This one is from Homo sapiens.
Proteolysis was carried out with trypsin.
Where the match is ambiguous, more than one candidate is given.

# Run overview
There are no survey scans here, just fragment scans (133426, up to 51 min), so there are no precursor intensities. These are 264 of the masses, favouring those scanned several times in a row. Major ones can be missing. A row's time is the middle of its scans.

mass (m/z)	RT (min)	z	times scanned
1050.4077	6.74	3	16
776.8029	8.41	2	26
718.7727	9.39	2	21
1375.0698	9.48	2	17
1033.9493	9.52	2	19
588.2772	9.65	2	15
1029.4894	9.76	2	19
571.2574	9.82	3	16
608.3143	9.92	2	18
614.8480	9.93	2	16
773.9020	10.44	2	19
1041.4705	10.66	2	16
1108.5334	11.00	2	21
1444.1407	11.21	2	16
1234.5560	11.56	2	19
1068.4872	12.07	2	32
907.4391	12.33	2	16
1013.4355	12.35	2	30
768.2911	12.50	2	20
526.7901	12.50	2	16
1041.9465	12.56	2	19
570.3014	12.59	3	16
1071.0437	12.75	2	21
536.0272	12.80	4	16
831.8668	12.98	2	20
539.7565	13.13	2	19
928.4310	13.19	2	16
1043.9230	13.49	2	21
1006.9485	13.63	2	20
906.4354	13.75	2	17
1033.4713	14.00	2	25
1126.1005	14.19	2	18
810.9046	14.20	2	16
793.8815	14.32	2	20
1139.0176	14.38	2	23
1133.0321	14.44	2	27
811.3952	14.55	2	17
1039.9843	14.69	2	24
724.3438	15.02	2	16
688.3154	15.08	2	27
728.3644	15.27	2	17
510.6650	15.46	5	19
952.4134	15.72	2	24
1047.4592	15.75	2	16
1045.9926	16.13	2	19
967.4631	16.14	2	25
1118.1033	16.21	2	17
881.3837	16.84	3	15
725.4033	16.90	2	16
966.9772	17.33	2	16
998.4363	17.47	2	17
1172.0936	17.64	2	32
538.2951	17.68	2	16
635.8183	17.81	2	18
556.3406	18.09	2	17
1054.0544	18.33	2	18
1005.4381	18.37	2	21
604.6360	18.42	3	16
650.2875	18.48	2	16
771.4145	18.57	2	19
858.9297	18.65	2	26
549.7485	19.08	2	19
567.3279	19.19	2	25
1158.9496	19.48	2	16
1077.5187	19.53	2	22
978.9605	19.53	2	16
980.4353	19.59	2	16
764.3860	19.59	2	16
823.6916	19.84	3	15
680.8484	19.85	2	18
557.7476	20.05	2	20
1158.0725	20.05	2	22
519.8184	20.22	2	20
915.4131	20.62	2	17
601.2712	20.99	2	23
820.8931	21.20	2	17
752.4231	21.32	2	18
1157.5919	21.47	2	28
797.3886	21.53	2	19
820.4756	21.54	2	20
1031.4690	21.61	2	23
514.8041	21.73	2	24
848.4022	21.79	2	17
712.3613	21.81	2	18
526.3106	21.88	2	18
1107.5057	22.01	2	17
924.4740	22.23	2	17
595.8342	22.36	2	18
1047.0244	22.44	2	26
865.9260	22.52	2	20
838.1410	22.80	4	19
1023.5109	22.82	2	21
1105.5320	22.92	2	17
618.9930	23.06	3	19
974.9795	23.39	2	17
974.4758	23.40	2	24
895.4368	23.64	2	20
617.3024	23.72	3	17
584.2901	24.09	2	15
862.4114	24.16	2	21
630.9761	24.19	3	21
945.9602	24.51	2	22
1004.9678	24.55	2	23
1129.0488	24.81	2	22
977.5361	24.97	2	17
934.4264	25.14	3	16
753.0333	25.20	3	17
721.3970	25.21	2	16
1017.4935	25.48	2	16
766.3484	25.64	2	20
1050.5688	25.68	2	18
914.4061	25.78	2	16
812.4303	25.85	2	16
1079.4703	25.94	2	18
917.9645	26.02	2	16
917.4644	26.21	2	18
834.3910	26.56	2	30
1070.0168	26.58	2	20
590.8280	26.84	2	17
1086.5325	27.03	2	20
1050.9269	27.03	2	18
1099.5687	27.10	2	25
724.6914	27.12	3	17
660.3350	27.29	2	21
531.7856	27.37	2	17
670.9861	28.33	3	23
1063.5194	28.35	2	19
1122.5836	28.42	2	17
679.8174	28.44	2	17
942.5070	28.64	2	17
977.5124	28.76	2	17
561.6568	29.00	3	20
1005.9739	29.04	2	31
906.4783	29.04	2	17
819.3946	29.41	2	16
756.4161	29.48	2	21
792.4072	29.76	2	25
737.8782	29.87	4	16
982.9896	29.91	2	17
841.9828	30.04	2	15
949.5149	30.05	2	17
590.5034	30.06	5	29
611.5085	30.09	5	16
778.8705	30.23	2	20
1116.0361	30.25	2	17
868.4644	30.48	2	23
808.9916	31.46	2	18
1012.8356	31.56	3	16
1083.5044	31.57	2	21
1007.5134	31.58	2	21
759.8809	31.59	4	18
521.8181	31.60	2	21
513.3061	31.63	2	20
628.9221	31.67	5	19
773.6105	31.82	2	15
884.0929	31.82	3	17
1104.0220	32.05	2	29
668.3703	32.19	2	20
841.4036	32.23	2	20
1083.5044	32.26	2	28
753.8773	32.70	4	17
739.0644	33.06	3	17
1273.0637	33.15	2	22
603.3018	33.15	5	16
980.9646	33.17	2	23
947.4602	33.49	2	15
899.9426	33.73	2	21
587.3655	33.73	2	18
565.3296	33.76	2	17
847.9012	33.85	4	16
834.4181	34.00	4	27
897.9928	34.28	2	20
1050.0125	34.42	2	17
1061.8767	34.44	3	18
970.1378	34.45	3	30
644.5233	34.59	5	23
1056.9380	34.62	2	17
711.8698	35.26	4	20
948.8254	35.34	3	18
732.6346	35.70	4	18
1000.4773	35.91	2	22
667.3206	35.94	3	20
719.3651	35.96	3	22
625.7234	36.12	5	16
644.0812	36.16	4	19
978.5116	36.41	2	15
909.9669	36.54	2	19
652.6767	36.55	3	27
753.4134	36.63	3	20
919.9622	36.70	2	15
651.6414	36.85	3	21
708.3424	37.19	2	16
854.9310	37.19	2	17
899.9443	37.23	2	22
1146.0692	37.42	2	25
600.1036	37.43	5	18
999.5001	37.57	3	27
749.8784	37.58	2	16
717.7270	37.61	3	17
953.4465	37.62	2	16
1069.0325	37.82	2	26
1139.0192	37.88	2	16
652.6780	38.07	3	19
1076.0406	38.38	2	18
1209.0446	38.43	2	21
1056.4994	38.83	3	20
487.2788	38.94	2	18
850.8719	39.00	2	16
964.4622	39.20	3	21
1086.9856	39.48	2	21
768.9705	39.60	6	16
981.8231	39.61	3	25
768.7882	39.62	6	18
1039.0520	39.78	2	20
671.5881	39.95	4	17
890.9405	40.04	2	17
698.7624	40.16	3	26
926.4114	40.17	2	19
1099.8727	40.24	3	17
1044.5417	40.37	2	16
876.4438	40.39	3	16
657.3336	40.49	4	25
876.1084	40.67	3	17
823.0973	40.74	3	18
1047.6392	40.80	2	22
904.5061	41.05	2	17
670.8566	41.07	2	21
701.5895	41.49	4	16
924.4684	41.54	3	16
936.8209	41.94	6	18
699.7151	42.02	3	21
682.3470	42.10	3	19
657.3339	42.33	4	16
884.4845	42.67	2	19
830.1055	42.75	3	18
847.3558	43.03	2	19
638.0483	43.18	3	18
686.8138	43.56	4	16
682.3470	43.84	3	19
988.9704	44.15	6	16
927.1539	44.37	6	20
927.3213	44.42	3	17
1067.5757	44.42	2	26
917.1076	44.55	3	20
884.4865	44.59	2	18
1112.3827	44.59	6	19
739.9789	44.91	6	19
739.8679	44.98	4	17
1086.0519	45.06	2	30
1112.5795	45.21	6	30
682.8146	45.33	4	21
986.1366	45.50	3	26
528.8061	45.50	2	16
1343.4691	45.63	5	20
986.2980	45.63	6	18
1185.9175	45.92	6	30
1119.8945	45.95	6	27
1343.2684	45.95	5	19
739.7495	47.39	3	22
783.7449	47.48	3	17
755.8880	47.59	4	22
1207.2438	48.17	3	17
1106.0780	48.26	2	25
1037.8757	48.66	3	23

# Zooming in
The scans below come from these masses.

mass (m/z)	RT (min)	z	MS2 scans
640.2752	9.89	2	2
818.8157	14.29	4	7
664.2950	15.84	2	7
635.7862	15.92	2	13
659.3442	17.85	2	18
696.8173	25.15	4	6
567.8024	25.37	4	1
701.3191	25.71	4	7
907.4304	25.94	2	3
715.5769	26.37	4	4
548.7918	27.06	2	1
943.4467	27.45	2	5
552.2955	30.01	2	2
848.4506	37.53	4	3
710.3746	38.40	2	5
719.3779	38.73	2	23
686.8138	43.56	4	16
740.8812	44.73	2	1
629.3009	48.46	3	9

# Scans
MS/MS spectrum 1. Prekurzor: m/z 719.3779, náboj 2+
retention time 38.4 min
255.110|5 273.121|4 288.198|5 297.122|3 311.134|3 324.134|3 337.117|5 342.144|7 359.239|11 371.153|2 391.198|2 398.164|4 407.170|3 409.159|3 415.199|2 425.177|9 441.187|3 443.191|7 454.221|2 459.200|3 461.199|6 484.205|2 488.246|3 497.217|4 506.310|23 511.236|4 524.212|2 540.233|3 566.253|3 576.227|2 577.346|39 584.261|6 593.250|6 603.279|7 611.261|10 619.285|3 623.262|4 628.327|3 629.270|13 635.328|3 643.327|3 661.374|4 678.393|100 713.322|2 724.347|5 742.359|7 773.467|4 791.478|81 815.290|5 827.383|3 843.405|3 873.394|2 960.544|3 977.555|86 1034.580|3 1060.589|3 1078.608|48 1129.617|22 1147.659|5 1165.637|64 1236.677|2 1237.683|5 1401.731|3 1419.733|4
Assignment: GGSASTWLTAFALR
Reliability: very high, 99%
Alternatives: nothing close
Fragment matches: 288.198 [y2]; 359.239 [y3]; 506.310 [y4]; 577.346 [y5]; 678.393 [y6]; 791.478 [y7]; 977.555 [y8]; 1078.608 [y9]; 1165.637 [y10]; 1236.677 [y11]; 273.121 [b4]; 461.199 [b6]; 661.374 [y6-NH3]; 773.467 [y7-H2O]; 960.544 [y8-NH3]; 1060.589 [y9-H2O]; 255.110 [b4-H2O]; 342.144 [b5-H2O]; 443.191 [b6-H2O]; 629.270 [b7-H2O]; 742.359 [b8-H2O]; 843.405 [b9-H2O]; 391.198 [int(TAFA)]

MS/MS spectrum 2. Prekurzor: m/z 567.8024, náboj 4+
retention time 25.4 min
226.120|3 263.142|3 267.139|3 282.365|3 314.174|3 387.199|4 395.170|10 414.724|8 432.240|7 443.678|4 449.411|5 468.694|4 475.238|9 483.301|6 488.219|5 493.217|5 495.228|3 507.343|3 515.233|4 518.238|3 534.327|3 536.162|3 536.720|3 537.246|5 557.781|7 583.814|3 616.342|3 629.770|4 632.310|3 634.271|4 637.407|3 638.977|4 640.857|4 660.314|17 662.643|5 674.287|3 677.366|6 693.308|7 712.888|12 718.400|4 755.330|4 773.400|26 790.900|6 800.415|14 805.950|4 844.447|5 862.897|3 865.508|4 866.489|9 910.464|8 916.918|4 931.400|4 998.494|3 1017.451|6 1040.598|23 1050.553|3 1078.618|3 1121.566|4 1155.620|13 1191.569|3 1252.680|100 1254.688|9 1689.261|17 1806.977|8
Assignment: AAHDPPALATAPDGTPPRLPFR
Reliability: high, 90%
Alternatives: nothing close
Fragment matches: 1040.598 [y9]; 1155.620 [y10]; 1252.680 [y11]; 712.888 [y13^2]; 395.170 [b4]; 660.314 [b7]; 773.400 [b8]; 387.199 [b8^2]; 844.447 [b9]; 790.900 [b17^2]; 865.508 [y7-NH3]; 998.494 [b11-H2O]

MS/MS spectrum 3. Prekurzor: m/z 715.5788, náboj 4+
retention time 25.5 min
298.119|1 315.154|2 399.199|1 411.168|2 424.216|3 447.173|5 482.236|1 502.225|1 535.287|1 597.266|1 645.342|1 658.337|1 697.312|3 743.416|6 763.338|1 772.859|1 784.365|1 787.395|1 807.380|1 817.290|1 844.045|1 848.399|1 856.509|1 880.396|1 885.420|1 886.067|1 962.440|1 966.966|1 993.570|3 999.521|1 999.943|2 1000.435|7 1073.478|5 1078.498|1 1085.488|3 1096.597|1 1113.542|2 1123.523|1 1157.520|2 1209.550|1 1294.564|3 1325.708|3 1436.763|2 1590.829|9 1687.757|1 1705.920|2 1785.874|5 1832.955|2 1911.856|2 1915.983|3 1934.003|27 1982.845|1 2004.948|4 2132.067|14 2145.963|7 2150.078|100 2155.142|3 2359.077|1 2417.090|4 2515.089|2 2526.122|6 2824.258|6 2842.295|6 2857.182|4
Assignment: WQEGNVFSC(cam)SVMHEALH(cam)NHYTQK
Reliability: very low, 10%
Alternatives: WQEGNVFSC(cam)SVMH(cam)EALHNHYTQK [very low, 10%]; WQEGNVFSC(cam)SVMHEALHNH(cam)YTQK [very low, 10%]; none of these [moderate, 70%]
Too few site-determining ions to place the modification firmly.
Fragment matches for the leading candidate: 1911.856 [y15]; 999.943 [y16^2]; 2145.963 [y17]; 1073.478 [y17^2]; 2359.077 [y19]; 1294.564 [b11]; 658.337 [y5-H2O]; 298.119 [b2-NH3]

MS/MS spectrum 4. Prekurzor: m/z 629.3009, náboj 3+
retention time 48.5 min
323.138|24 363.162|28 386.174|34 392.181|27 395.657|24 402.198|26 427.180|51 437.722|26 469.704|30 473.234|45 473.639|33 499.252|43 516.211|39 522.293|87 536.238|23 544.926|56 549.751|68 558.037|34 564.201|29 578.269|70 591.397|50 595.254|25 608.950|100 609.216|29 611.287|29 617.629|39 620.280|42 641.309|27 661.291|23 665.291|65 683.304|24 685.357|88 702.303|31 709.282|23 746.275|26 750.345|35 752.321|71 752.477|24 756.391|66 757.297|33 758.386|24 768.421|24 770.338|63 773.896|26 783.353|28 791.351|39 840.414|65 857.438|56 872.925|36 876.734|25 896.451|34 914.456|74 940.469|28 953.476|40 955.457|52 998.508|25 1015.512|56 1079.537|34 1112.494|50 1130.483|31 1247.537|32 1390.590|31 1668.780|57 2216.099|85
Assignment: YKEDFSTTGTAYFEVK
Reliability: very high, 99%
Alternatives: nothing close
Fragment matches: 522.293 [y4]; 685.357 [y5]; 756.391 [y6]; 857.438 [y7]; 914.456 [y8]; 1015.512 [y9]; 536.238 [b4]; 683.304 [b5]; 770.338 [b6]; 1130.483 [b10]; 840.414 [y7-NH3]; 896.451 [y8-H2O]; 499.252 [y9-H2O^2]; 665.291 [b5-H2O]; 752.321 [b6-H2O]; 1112.494 [b10-H2O]

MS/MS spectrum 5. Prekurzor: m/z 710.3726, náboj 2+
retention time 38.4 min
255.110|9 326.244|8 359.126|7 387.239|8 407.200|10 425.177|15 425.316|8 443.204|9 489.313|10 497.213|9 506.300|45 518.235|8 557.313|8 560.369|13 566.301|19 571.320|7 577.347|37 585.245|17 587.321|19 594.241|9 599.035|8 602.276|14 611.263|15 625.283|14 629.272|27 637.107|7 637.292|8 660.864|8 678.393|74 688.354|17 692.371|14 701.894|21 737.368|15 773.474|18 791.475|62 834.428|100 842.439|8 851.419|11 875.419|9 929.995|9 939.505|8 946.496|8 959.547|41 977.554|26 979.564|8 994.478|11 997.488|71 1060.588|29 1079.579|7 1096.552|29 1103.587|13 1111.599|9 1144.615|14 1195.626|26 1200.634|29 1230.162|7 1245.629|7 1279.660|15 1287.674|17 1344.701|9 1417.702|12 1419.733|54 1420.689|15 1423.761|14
Compared with scan 1, the neutral mass is about 18.01 Da lighter. The peaks in common include that scan's y4, y5, y6, y7 and y8. Moved by the same mass: that scan's y9 to 1060.588.
Assignment: GGSAST(-h2o)WLTAFALR
Reliability: high, 85%
Alternatives: none of these [very low, 15%]
Fragment matches: 506.300 [y4]; 577.347 [y5]; 678.393 [y6]; 791.475 [y7]; 977.554 [y8]; 1060.588 [y9]; 629.272 [b7]; 1245.629 [b13]; 773.474 [y7-H2O]; 387.239 [y7-H2O^2]; 959.547 [y8-H2O]; 1200.634 [y11-H2O]; 1287.674 [y12-H2O]; 1344.701 [y13-H2O]; 255.110 [b4-H2O]; 425.177 [b6-H2O]; 611.263 [b7-H2O]; 1419.733 [precursor]

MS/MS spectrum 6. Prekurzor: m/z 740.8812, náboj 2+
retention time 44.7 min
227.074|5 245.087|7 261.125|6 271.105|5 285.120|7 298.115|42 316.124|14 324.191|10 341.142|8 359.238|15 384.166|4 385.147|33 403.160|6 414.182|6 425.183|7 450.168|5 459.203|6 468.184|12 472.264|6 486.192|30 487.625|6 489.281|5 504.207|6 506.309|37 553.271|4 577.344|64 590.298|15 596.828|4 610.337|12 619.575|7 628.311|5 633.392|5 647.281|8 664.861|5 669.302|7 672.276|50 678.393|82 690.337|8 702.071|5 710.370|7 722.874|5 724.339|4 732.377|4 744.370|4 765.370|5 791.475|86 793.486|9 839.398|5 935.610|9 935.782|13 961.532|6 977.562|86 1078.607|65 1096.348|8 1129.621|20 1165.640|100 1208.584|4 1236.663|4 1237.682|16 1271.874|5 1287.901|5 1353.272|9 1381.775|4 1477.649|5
Compared with scan 1, the neutral mass is about 43.01 Da heavier. Recurring here: that scan's y4, y5, y6, y7, y8, y9, y10 and y11. Shifted by that mass: that scan's b4 to 316.124, b6 to 504.207.
Assignment: (carb)-GGSASTWLTAFALR
Reliability: high, 85%
Alternatives: none of these [very low, 15%]
Fragment matches: 359.238 [y3]; 506.309 [y4]; 577.344 [y5]; 678.393 [y6]; 791.475 [y7]; 977.562 [y8]; 489.281 [y8^2]; 1078.607 [y9]; 1165.640 [y10]; 1236.663 [y11]; 245.087 [b3]; 316.124 [b4]; 403.160 [b5]; 504.207 [b6]; 610.337 [y11-NH3^2]; 227.074 [b3-H2O]; 298.115 [b4-H2O]; 385.147 [b5-H2O]; 486.192 [b6-H2O]; 672.276 [b7-H2O]; 732.377 [precursor-NH3^2]

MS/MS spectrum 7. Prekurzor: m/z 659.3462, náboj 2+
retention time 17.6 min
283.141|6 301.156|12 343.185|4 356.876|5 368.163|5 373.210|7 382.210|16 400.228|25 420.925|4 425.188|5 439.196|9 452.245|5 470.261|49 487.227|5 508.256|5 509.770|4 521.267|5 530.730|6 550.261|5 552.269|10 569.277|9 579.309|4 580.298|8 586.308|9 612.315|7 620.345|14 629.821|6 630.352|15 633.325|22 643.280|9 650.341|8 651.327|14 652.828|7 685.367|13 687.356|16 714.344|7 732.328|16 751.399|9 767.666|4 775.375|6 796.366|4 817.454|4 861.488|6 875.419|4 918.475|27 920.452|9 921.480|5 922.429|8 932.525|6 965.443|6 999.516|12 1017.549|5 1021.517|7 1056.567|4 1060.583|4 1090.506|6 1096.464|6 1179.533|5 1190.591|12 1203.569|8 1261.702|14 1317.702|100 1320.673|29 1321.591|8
Assignment: GDKVWVYPPEK
Reliability: very high, 99%
Alternatives: nothing close
Fragment matches: 373.210 [y3]; 470.261 [y4]; 633.325 [y5]; 918.475 [y7]; 1017.549 [y8]; 301.156 [b3]; 586.308 [b5]; 685.367 [b6]; 343.185 [b6^2]; 452.245 [y4-H2O]; 999.516 [y8-H2O]; 283.141 [b3-H2O]; 382.210 [b4-H2O]; 569.277 [b5-NH3]; 650.341 [precursor-H2O^2]

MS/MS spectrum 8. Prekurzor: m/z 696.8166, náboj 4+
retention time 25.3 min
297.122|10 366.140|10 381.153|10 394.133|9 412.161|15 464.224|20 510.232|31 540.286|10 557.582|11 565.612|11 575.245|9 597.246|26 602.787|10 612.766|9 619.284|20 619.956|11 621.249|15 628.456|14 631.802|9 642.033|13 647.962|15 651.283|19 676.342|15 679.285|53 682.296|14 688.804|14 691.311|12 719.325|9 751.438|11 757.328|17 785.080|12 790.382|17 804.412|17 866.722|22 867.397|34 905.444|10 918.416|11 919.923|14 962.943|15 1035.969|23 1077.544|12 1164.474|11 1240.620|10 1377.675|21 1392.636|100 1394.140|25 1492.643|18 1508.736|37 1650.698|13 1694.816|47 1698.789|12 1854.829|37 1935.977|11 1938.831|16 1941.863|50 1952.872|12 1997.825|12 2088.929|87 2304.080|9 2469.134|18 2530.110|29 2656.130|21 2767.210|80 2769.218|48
Assignment: WQE(-h2o)GNVFSC(cam)SVMHEALHNHYTQK
Reliability: low, 60%
Alternatives: WQEGNVFS(-h2o)C(cam)SVMHEALHNHYTQK [very low, 15%]; WQEGNVFSC(cam)S(-h2o)VMHEALHNHYTQK [very low, 10%]; none of these [very low, 15%]
Too few site-determining ions to place the modification firmly.
Fragment matches for the leading candidate: 676.342 [y5]; 790.382 [y6]; 464.224 [y7^2]; 1240.620 [y10]; 1377.675 [y11]; 1508.736 [y12]; 1694.816 [y14]; 565.612 [y14^3]; 1854.829 [y15]; 1941.863 [y16]; 647.962 [y16^3]; 2088.929 [y17]; 866.722 [y22^3]; 597.246 [b5]; 962.943 [y16-NH3^2]; 1035.969 [y17-H2O^2]; 679.285 [b6-NH3]; 297.122 [int(QE(-h2o)G)]

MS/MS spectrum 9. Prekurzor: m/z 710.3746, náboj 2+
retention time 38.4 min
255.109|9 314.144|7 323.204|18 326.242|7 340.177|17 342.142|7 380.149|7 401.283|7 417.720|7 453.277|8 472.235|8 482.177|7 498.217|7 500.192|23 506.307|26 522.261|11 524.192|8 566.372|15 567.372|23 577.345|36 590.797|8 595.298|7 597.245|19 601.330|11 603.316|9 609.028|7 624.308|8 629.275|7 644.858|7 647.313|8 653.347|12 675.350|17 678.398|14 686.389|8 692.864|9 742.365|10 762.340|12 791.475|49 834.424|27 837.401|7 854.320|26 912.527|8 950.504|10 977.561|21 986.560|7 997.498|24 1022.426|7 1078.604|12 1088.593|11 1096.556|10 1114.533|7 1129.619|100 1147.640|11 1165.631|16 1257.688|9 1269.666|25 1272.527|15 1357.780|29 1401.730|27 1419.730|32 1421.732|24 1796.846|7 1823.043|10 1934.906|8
The same precursor as scan 5 and at about the same time. A modification may sit on another residue here, which would move the fragments between the two sites. Shared peaks include that scan's b7, y4, y5, y6, y7 and y8.
Assignment: GGS(-h2o)ASTWLTAFALR
Reliability: low, 60%
Alternatives: GGSAS(-h2o)TWLTAFALR [very low, 25%]; none of these [very low, 15%]
Too few site-determining ions to place the modification firmly.
Fragment matches for the leading candidate: 506.307 [y4]; 577.345 [y5]; 678.398 [y6]; 791.475 [y7]; 977.561 [y8]; 1078.604 [y9]; 1165.631 [y10]; 653.347 [y12^2]; 255.109 [b4]; 342.142 [b5]; 629.275 [b7]; 742.365 [b8]; 1147.640 [y10-H2O]; 1114.533 [b12-H2O]; 314.144 [a5]; 1419.730 [precursor]

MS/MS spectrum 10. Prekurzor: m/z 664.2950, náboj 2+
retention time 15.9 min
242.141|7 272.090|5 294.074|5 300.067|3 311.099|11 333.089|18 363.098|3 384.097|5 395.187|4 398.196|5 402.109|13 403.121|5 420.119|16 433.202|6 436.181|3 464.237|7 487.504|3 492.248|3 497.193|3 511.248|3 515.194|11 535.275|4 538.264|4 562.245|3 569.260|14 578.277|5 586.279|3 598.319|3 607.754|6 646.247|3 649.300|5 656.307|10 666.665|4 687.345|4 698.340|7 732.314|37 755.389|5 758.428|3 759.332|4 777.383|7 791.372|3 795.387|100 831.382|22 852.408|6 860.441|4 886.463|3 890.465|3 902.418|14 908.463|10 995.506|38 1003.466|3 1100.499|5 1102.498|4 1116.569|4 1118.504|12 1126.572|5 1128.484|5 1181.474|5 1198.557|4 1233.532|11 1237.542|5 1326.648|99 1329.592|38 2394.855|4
Assignment: (cam)-DC(cam)SLPYATESK
Reliability: low, 60%
Alternatives: D(cam)C(cam)SLPYATESK [very low, 30%]
Too few site-determining ions to place the modification firmly.
Fragment matches for the leading candidate: 464.237 [y4]; 535.275 [y5]; 698.340 [y6]; 795.387 [y7]; 398.196 [y7^2]; 908.463 [y8]; 995.506 [y9]; 578.277 [y10^2]; 333.089 [b2]; 420.119 [b3]; 1181.474 [b10]; 777.383 [y7-H2O]; 890.465 [y8-H2O]; 569.260 [y10-H2O^2]; 402.109 [b3-H2O]; 515.194 [b4-H2O]

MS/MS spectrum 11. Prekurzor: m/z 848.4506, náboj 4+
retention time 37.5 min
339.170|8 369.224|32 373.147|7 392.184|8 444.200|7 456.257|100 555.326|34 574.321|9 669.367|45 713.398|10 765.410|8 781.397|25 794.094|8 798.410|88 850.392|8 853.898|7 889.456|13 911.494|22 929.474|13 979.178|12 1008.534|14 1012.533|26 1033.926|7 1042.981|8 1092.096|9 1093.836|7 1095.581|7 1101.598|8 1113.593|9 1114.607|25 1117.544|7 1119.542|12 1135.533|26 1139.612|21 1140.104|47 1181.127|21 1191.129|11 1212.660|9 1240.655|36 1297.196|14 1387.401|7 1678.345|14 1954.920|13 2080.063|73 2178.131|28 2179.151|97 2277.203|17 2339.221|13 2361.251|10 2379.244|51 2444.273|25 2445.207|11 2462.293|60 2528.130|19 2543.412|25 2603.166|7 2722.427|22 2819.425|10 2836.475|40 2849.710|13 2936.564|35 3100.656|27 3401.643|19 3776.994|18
Assignment: YEVSVYALKDTLTSRPAQGVVTTLENVSPPR
Reliability: high, 90%
Alternatives: nothing close
Fragment matches: 369.224 [y3]; 456.257 [y4]; 555.326 [y5]; 669.367 [y6]; 798.410 [y7]; 911.494 [y8]; 1012.533 [y9]; 1113.593 [y10]; 1212.660 [y11]; 392.184 [b3]; 2080.063 [b19]; 2179.151 [b20]; 1139.612 [b21^2]; 2379.244 [b22]; 1240.655 [b23^2]; 1297.196 [b24^2]; 2722.427 [b25]; 2836.475 [b26]; 979.178 [b27^3]; 1095.581 [y10-H2O]; 2361.251 [b22-H2O]; 1181.127 [b22-H2O^2]; 2462.293 [b23-H2O]; 2819.425 [b26-NH3]; 1140.104 [b21^2 13C]

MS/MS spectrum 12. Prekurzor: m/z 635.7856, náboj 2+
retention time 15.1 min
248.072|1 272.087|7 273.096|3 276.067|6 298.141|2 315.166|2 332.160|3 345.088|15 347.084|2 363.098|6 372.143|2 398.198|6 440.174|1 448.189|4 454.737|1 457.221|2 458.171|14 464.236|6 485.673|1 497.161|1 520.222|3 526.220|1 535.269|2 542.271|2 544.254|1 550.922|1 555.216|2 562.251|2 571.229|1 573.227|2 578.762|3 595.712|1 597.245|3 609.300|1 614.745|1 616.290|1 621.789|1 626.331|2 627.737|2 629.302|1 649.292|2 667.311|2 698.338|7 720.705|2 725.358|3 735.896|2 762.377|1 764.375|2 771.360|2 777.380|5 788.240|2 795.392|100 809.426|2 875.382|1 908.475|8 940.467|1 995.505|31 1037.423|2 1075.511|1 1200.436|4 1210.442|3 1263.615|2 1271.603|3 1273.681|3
Assignment: DC(cam)SLPYATESK
Reliability: very high, 99%
Alternatives: nothing close
Fragment matches: 464.236 [y4]; 535.269 [y5]; 698.338 [y6]; 795.392 [y7]; 398.198 [y7^2]; 908.475 [y8]; 454.737 [y8^2]; 995.505 [y9]; 276.067 [b2]; 363.098 [b3]; 573.227 [b5]; 1037.423 [b9]; 777.380 [y7-H2O]; 345.088 [b3-H2O]; 458.171 [b4-H2O]; 555.216 [b5-H2O]; 248.072 [a2]; 332.160 [int(PYA)]; 562.251 [int(PYATE)]

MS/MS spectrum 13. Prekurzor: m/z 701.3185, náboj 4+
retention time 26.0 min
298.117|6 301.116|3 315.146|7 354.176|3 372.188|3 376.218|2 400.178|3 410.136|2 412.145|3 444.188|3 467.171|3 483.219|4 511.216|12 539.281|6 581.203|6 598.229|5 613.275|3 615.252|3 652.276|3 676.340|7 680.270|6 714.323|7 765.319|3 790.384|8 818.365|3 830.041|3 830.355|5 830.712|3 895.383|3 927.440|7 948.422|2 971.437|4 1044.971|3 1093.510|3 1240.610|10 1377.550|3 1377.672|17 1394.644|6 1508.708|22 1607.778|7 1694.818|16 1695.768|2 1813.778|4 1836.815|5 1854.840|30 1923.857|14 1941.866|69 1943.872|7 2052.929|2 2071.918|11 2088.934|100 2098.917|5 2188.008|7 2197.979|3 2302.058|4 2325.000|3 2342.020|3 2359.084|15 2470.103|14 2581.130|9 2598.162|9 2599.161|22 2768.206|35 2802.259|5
Assignment: WQEGNVFSC(cam)SVMHEALHNHYTQK
Reliability: very high, 99%
Alternatives: nothing close
Fragment matches: 376.218 [y3]; 539.281 [y4]; 676.340 [y5]; 790.384 [y6]; 927.440 [y7]; 1240.610 [y10]; 1377.672 [y11]; 1508.708 [y12]; 1607.778 [y13]; 1694.818 [y14]; 1854.840 [y15]; 1941.866 [y16]; 971.437 [y16^2]; 2088.934 [y17]; 1044.971 [y17^2]; 2188.008 [y18]; 2302.058 [y19]; 2359.084 [y20]; 830.041 [y21^3]; 315.146 [b2]; 444.188 [b3]; 615.252 [b5]; 714.323 [b6]; 948.422 [b8]; 1836.815 [y15-H2O]; 1923.857 [y16-H2O]; 2071.918 [y17-NH3]; 2342.020 [y20-NH3]; 2470.103 [y21-H2O]; 2598.162 [y22-H2O]; 2599.161 [y22-NH3]; 298.117 [b2-NH3]; 598.229 [b5-NH3]; 2802.259 [precursor]; 301.116 [int(EGN)]

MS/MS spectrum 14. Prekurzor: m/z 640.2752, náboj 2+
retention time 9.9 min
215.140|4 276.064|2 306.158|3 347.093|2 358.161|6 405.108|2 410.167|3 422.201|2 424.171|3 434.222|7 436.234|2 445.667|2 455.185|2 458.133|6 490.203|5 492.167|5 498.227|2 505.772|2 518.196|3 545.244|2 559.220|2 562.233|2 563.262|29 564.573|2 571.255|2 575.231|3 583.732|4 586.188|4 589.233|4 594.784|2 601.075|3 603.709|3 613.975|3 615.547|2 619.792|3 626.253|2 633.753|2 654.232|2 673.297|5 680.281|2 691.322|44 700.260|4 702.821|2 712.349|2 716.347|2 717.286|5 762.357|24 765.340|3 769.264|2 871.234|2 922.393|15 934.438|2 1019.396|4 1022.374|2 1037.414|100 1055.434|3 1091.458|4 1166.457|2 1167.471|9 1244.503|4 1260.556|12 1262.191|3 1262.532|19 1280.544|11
Assignment: LEDC(cam)AQEQMR
Reliability: very high, 99%
Alternatives: nothing close
Fragment matches: 306.158 [y2]; 434.222 [y3]; 563.262 [y4]; 691.322 [y5]; 762.357 [y6]; 922.393 [y7]; 1037.414 [y8]; 1166.457 [y9]; 583.732 [y9^2]; 358.161 [b3]; 518.196 [b4]; 589.233 [b5]; 717.286 [b6]; 545.244 [y4-H2O]; 1019.396 [y8-H2O]; 700.260 [b6-NH3]; 215.140 [a2]; 276.064 [int(DC(cam))]; 405.108 [int(EDC(cam))]

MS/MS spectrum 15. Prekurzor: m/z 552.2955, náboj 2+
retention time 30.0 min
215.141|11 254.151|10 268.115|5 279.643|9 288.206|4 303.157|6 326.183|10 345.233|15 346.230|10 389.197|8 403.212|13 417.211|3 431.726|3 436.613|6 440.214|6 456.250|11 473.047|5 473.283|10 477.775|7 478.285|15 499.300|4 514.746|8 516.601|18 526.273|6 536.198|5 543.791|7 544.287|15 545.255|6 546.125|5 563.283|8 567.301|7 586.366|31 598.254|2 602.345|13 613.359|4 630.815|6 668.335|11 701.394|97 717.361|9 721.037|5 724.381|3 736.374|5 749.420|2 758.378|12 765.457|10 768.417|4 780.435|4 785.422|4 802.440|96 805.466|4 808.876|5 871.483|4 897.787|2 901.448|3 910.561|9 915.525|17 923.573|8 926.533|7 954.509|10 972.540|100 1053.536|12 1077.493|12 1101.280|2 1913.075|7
Assignment: MGITDLQGLR
Reliability: very high, 99%
Alternatives: nothing close
Fragment matches: 288.206 [y2]; 473.283 [y4]; 586.366 [y5]; 701.394 [y6]; 802.440 [y7]; 915.525 [y8]; 972.540 [y9]; 785.422 [y7-NH3]; 477.775 [y9-H2O^2]; 215.141 [int(IT)]

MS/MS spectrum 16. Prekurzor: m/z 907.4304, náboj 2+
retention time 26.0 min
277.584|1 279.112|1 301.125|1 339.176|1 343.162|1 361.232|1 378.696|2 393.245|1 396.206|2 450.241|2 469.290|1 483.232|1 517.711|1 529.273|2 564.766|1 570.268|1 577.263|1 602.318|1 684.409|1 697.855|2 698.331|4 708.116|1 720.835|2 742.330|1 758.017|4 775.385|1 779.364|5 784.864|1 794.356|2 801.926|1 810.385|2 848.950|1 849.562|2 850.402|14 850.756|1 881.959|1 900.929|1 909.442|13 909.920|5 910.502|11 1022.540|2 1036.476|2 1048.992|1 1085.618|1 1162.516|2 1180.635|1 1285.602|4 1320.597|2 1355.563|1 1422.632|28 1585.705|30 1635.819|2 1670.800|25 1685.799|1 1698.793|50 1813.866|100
Assignment: FFTREPQDTYHYLP
Reliability: low, 55%
Alternatives: none of these [low, 45%]
Fragment matches: 529.273 [y4]; 1036.476 [y8]; 1285.602 [b10]; 1422.632 [b11]; 1585.705 [b12]; 1698.793 [b13]; 775.385 [y6-H2O]; 1670.800 [a13]; 1813.866 [precursor]

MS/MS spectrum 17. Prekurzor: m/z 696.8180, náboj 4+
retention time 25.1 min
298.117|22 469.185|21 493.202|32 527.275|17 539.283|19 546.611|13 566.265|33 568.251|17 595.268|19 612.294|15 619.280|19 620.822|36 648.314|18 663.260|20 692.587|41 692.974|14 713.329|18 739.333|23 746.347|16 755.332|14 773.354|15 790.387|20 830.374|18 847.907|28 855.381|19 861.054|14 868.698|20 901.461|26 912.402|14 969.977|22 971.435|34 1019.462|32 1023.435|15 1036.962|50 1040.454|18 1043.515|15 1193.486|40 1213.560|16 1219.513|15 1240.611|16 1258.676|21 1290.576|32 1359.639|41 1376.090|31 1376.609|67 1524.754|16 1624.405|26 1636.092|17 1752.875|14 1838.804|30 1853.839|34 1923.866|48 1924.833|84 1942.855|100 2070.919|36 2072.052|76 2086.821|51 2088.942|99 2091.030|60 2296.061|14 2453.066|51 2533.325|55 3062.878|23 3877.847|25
Assignment: unidentified

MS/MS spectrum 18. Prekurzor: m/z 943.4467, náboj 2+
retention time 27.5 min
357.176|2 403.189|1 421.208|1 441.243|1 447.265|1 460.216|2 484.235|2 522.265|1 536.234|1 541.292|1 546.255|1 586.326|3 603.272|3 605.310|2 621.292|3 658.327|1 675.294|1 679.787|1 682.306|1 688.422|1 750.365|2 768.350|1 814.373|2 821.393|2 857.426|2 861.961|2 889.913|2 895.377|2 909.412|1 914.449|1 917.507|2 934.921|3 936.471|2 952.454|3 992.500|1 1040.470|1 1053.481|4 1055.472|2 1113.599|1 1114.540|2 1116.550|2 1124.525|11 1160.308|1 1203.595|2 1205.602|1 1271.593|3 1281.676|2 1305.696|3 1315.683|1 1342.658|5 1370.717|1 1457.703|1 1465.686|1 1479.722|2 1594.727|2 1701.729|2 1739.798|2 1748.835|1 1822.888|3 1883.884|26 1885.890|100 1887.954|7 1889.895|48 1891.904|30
Same neutral mass as scan 4, at another charge, but 21 min earlier. Shared peaks include scan 4's b4, y7 and y8.
Assignment: YKEDFSTTGTAYFEVK
Reliability: high, 90%
Alternatives: nothing close
Fragment matches: 857.426 [y7]; 914.449 [y8]; 1116.550 [y10]; 1203.595 [y11]; 1465.686 [y13]; 1594.727 [y14]; 421.208 [b3]; 536.234 [b4]; 1739.798 [b15]; 934.921 [precursor-NH3^2]; 1885.890 [precursor]

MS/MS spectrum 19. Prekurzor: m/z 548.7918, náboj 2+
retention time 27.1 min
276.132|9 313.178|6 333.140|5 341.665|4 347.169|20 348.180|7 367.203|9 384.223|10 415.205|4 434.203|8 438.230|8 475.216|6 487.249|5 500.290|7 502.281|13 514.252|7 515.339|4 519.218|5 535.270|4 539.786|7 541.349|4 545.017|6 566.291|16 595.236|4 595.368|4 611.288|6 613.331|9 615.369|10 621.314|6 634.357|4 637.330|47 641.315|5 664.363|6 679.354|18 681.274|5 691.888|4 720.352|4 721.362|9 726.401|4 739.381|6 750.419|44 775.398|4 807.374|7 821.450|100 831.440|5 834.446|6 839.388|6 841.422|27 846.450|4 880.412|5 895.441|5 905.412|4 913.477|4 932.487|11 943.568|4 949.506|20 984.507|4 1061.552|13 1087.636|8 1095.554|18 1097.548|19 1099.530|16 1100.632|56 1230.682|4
Assignment: FQALAQYQK
Reliability: very high, 99%
Alternatives: nothing close
Fragment matches: 438.230 [y3]; 566.291 [y4]; 637.330 [y5]; 750.419 [y6]; 821.450 [y7]; 949.506 [y8]; 276.132 [b2]; 347.169 [b3]; 367.203 [y6-NH3^2]; 932.487 [y8-NH3]; 539.786 [precursor-H2O^2]; 384.223 [int(QALA)]

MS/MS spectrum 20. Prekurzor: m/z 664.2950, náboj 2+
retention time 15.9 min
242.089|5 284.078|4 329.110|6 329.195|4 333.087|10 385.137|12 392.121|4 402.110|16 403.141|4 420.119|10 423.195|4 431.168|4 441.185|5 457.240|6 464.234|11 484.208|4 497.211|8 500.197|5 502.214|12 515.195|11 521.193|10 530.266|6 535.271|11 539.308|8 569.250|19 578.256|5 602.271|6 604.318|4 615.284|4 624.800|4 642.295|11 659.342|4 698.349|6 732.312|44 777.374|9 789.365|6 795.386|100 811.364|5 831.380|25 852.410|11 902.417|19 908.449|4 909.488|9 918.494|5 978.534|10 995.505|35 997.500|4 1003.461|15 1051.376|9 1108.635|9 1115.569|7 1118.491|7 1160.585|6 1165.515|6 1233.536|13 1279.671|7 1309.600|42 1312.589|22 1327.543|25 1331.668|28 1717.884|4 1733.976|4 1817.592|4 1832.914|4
Relative to scan 12, this peptide measures about 57.02 Da heavier. Shared peaks include that scan's y4, y5, y6, y7 and y9. Shifted by that mass: scan 12's b2 to 333.087, b3 to 420.119.
Assignment: (cam)-DC(cam)SLPYATESK
Reliability: low, 50%
Alternatives: D(cam)C(cam)SLPYATESK [low, 40%]
Too few site-determining ions to place the modification firmly.
Fragment matches for the leading candidate: 464.234 [y4]; 535.271 [y5]; 698.349 [y6]; 795.386 [y7]; 995.505 [y9]; 333.087 [b2]; 420.119 [b3]; 777.374 [y7-H2O]; 402.110 [b3-H2O]; 515.195 [b4-H2O]; 392.121 [a3]

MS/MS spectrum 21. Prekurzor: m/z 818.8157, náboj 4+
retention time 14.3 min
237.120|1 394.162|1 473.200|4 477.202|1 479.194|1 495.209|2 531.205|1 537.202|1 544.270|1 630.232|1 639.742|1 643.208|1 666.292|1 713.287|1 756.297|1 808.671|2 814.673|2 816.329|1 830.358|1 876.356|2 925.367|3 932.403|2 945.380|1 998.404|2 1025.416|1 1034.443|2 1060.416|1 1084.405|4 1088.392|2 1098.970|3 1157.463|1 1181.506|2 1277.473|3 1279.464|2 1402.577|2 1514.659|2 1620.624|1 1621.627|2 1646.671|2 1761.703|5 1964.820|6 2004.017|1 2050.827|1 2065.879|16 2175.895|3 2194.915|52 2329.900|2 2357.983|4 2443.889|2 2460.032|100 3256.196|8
Assignment: LRC(cam)NGDNDC(cam)GDFSDEDDC(cam)ESEPRPPC(cam)R
Reliability: high, 90%
Alternatives: nothing close
Fragment matches: 1402.577 [y11]; 1646.671 [y13]; 1761.703 [y14]; 998.404 [y16^2]; 1084.405 [y18^2]; 544.270 [b4]; 830.358 [b7]; 945.380 [b8]; 473.200 [b8^2]; 1277.473 [b11]; 756.297 [b13^2]; 1088.392 [b9-NH3]; 630.232 [b11-H2O^2]

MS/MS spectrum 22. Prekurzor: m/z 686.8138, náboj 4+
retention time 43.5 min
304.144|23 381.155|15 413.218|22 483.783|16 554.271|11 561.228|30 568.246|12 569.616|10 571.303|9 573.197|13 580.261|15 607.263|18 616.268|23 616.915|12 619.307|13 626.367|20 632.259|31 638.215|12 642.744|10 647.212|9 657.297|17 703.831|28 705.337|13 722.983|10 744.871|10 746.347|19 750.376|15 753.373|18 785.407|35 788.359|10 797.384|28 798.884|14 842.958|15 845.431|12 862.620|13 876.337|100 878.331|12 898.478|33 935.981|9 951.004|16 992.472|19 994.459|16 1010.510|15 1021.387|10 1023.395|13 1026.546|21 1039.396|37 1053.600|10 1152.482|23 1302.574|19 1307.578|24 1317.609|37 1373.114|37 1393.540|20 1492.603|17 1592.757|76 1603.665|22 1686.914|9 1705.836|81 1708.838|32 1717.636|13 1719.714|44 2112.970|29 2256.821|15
Assignment: GMGSLDAMDKH(cam)LSSQNRYFSEADK
Reliability: very low, 15%
Alternatives: GMGSLDAMDK(cam)HLSSQNRYFSEADK [very low, 10%]; none of these [moderate, 75%]
Too few site-determining ions to place the modification firmly.
Fragment matches for the leading candidate: 2112.970 [y17]; 561.228 [b6]; 632.259 [b7]; 878.331 [b9]; 657.297 [b12^2]

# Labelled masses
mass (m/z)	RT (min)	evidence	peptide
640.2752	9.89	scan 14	LEDC(cam)AQEQMR
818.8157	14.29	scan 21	LRC(cam)NGDNDC(cam)GDFSDEDDC(cam)ESEPRPPC(cam)R
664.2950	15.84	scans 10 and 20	(cam)-DC(cam)SLPYATESK (site uncertain)
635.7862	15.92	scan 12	DC(cam)SLPYATESK
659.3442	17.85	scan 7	GDKVWVYPPEK
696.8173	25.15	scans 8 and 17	WQE(-h2o)GNVFSC(cam)SVMHEALHNHYTQK (site uncertain)
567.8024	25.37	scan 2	AAHDPPALATAPDGTPPRLPFR
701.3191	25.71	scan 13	WQEGNVFSC(cam)SVMHEALHNHYTQK
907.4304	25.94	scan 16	FFTREPQDTYHYLP (uncertain)
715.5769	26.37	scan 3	WQEGNVFSC(cam)SVMHEALH(cam)NHYTQK (only a guess)
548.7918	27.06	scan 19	FQALAQYQK
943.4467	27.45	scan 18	YKEDFSTTGTAYFEVK
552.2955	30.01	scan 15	MGITDLQGLR
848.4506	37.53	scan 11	YEVSVYALKDTLTSRPAQGVVTTLENVSPPR
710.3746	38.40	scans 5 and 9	GGSAST(-h2o)WLTAFALR
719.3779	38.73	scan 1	GGSASTWLTAFALR
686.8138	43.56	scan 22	GMGSLDAMDKH(cam)LSSQNRYFSEADK (only a guess)
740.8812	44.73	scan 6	(carb)-GGSASTWLTAFALR
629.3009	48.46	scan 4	YKEDFSTTGTAYFEVK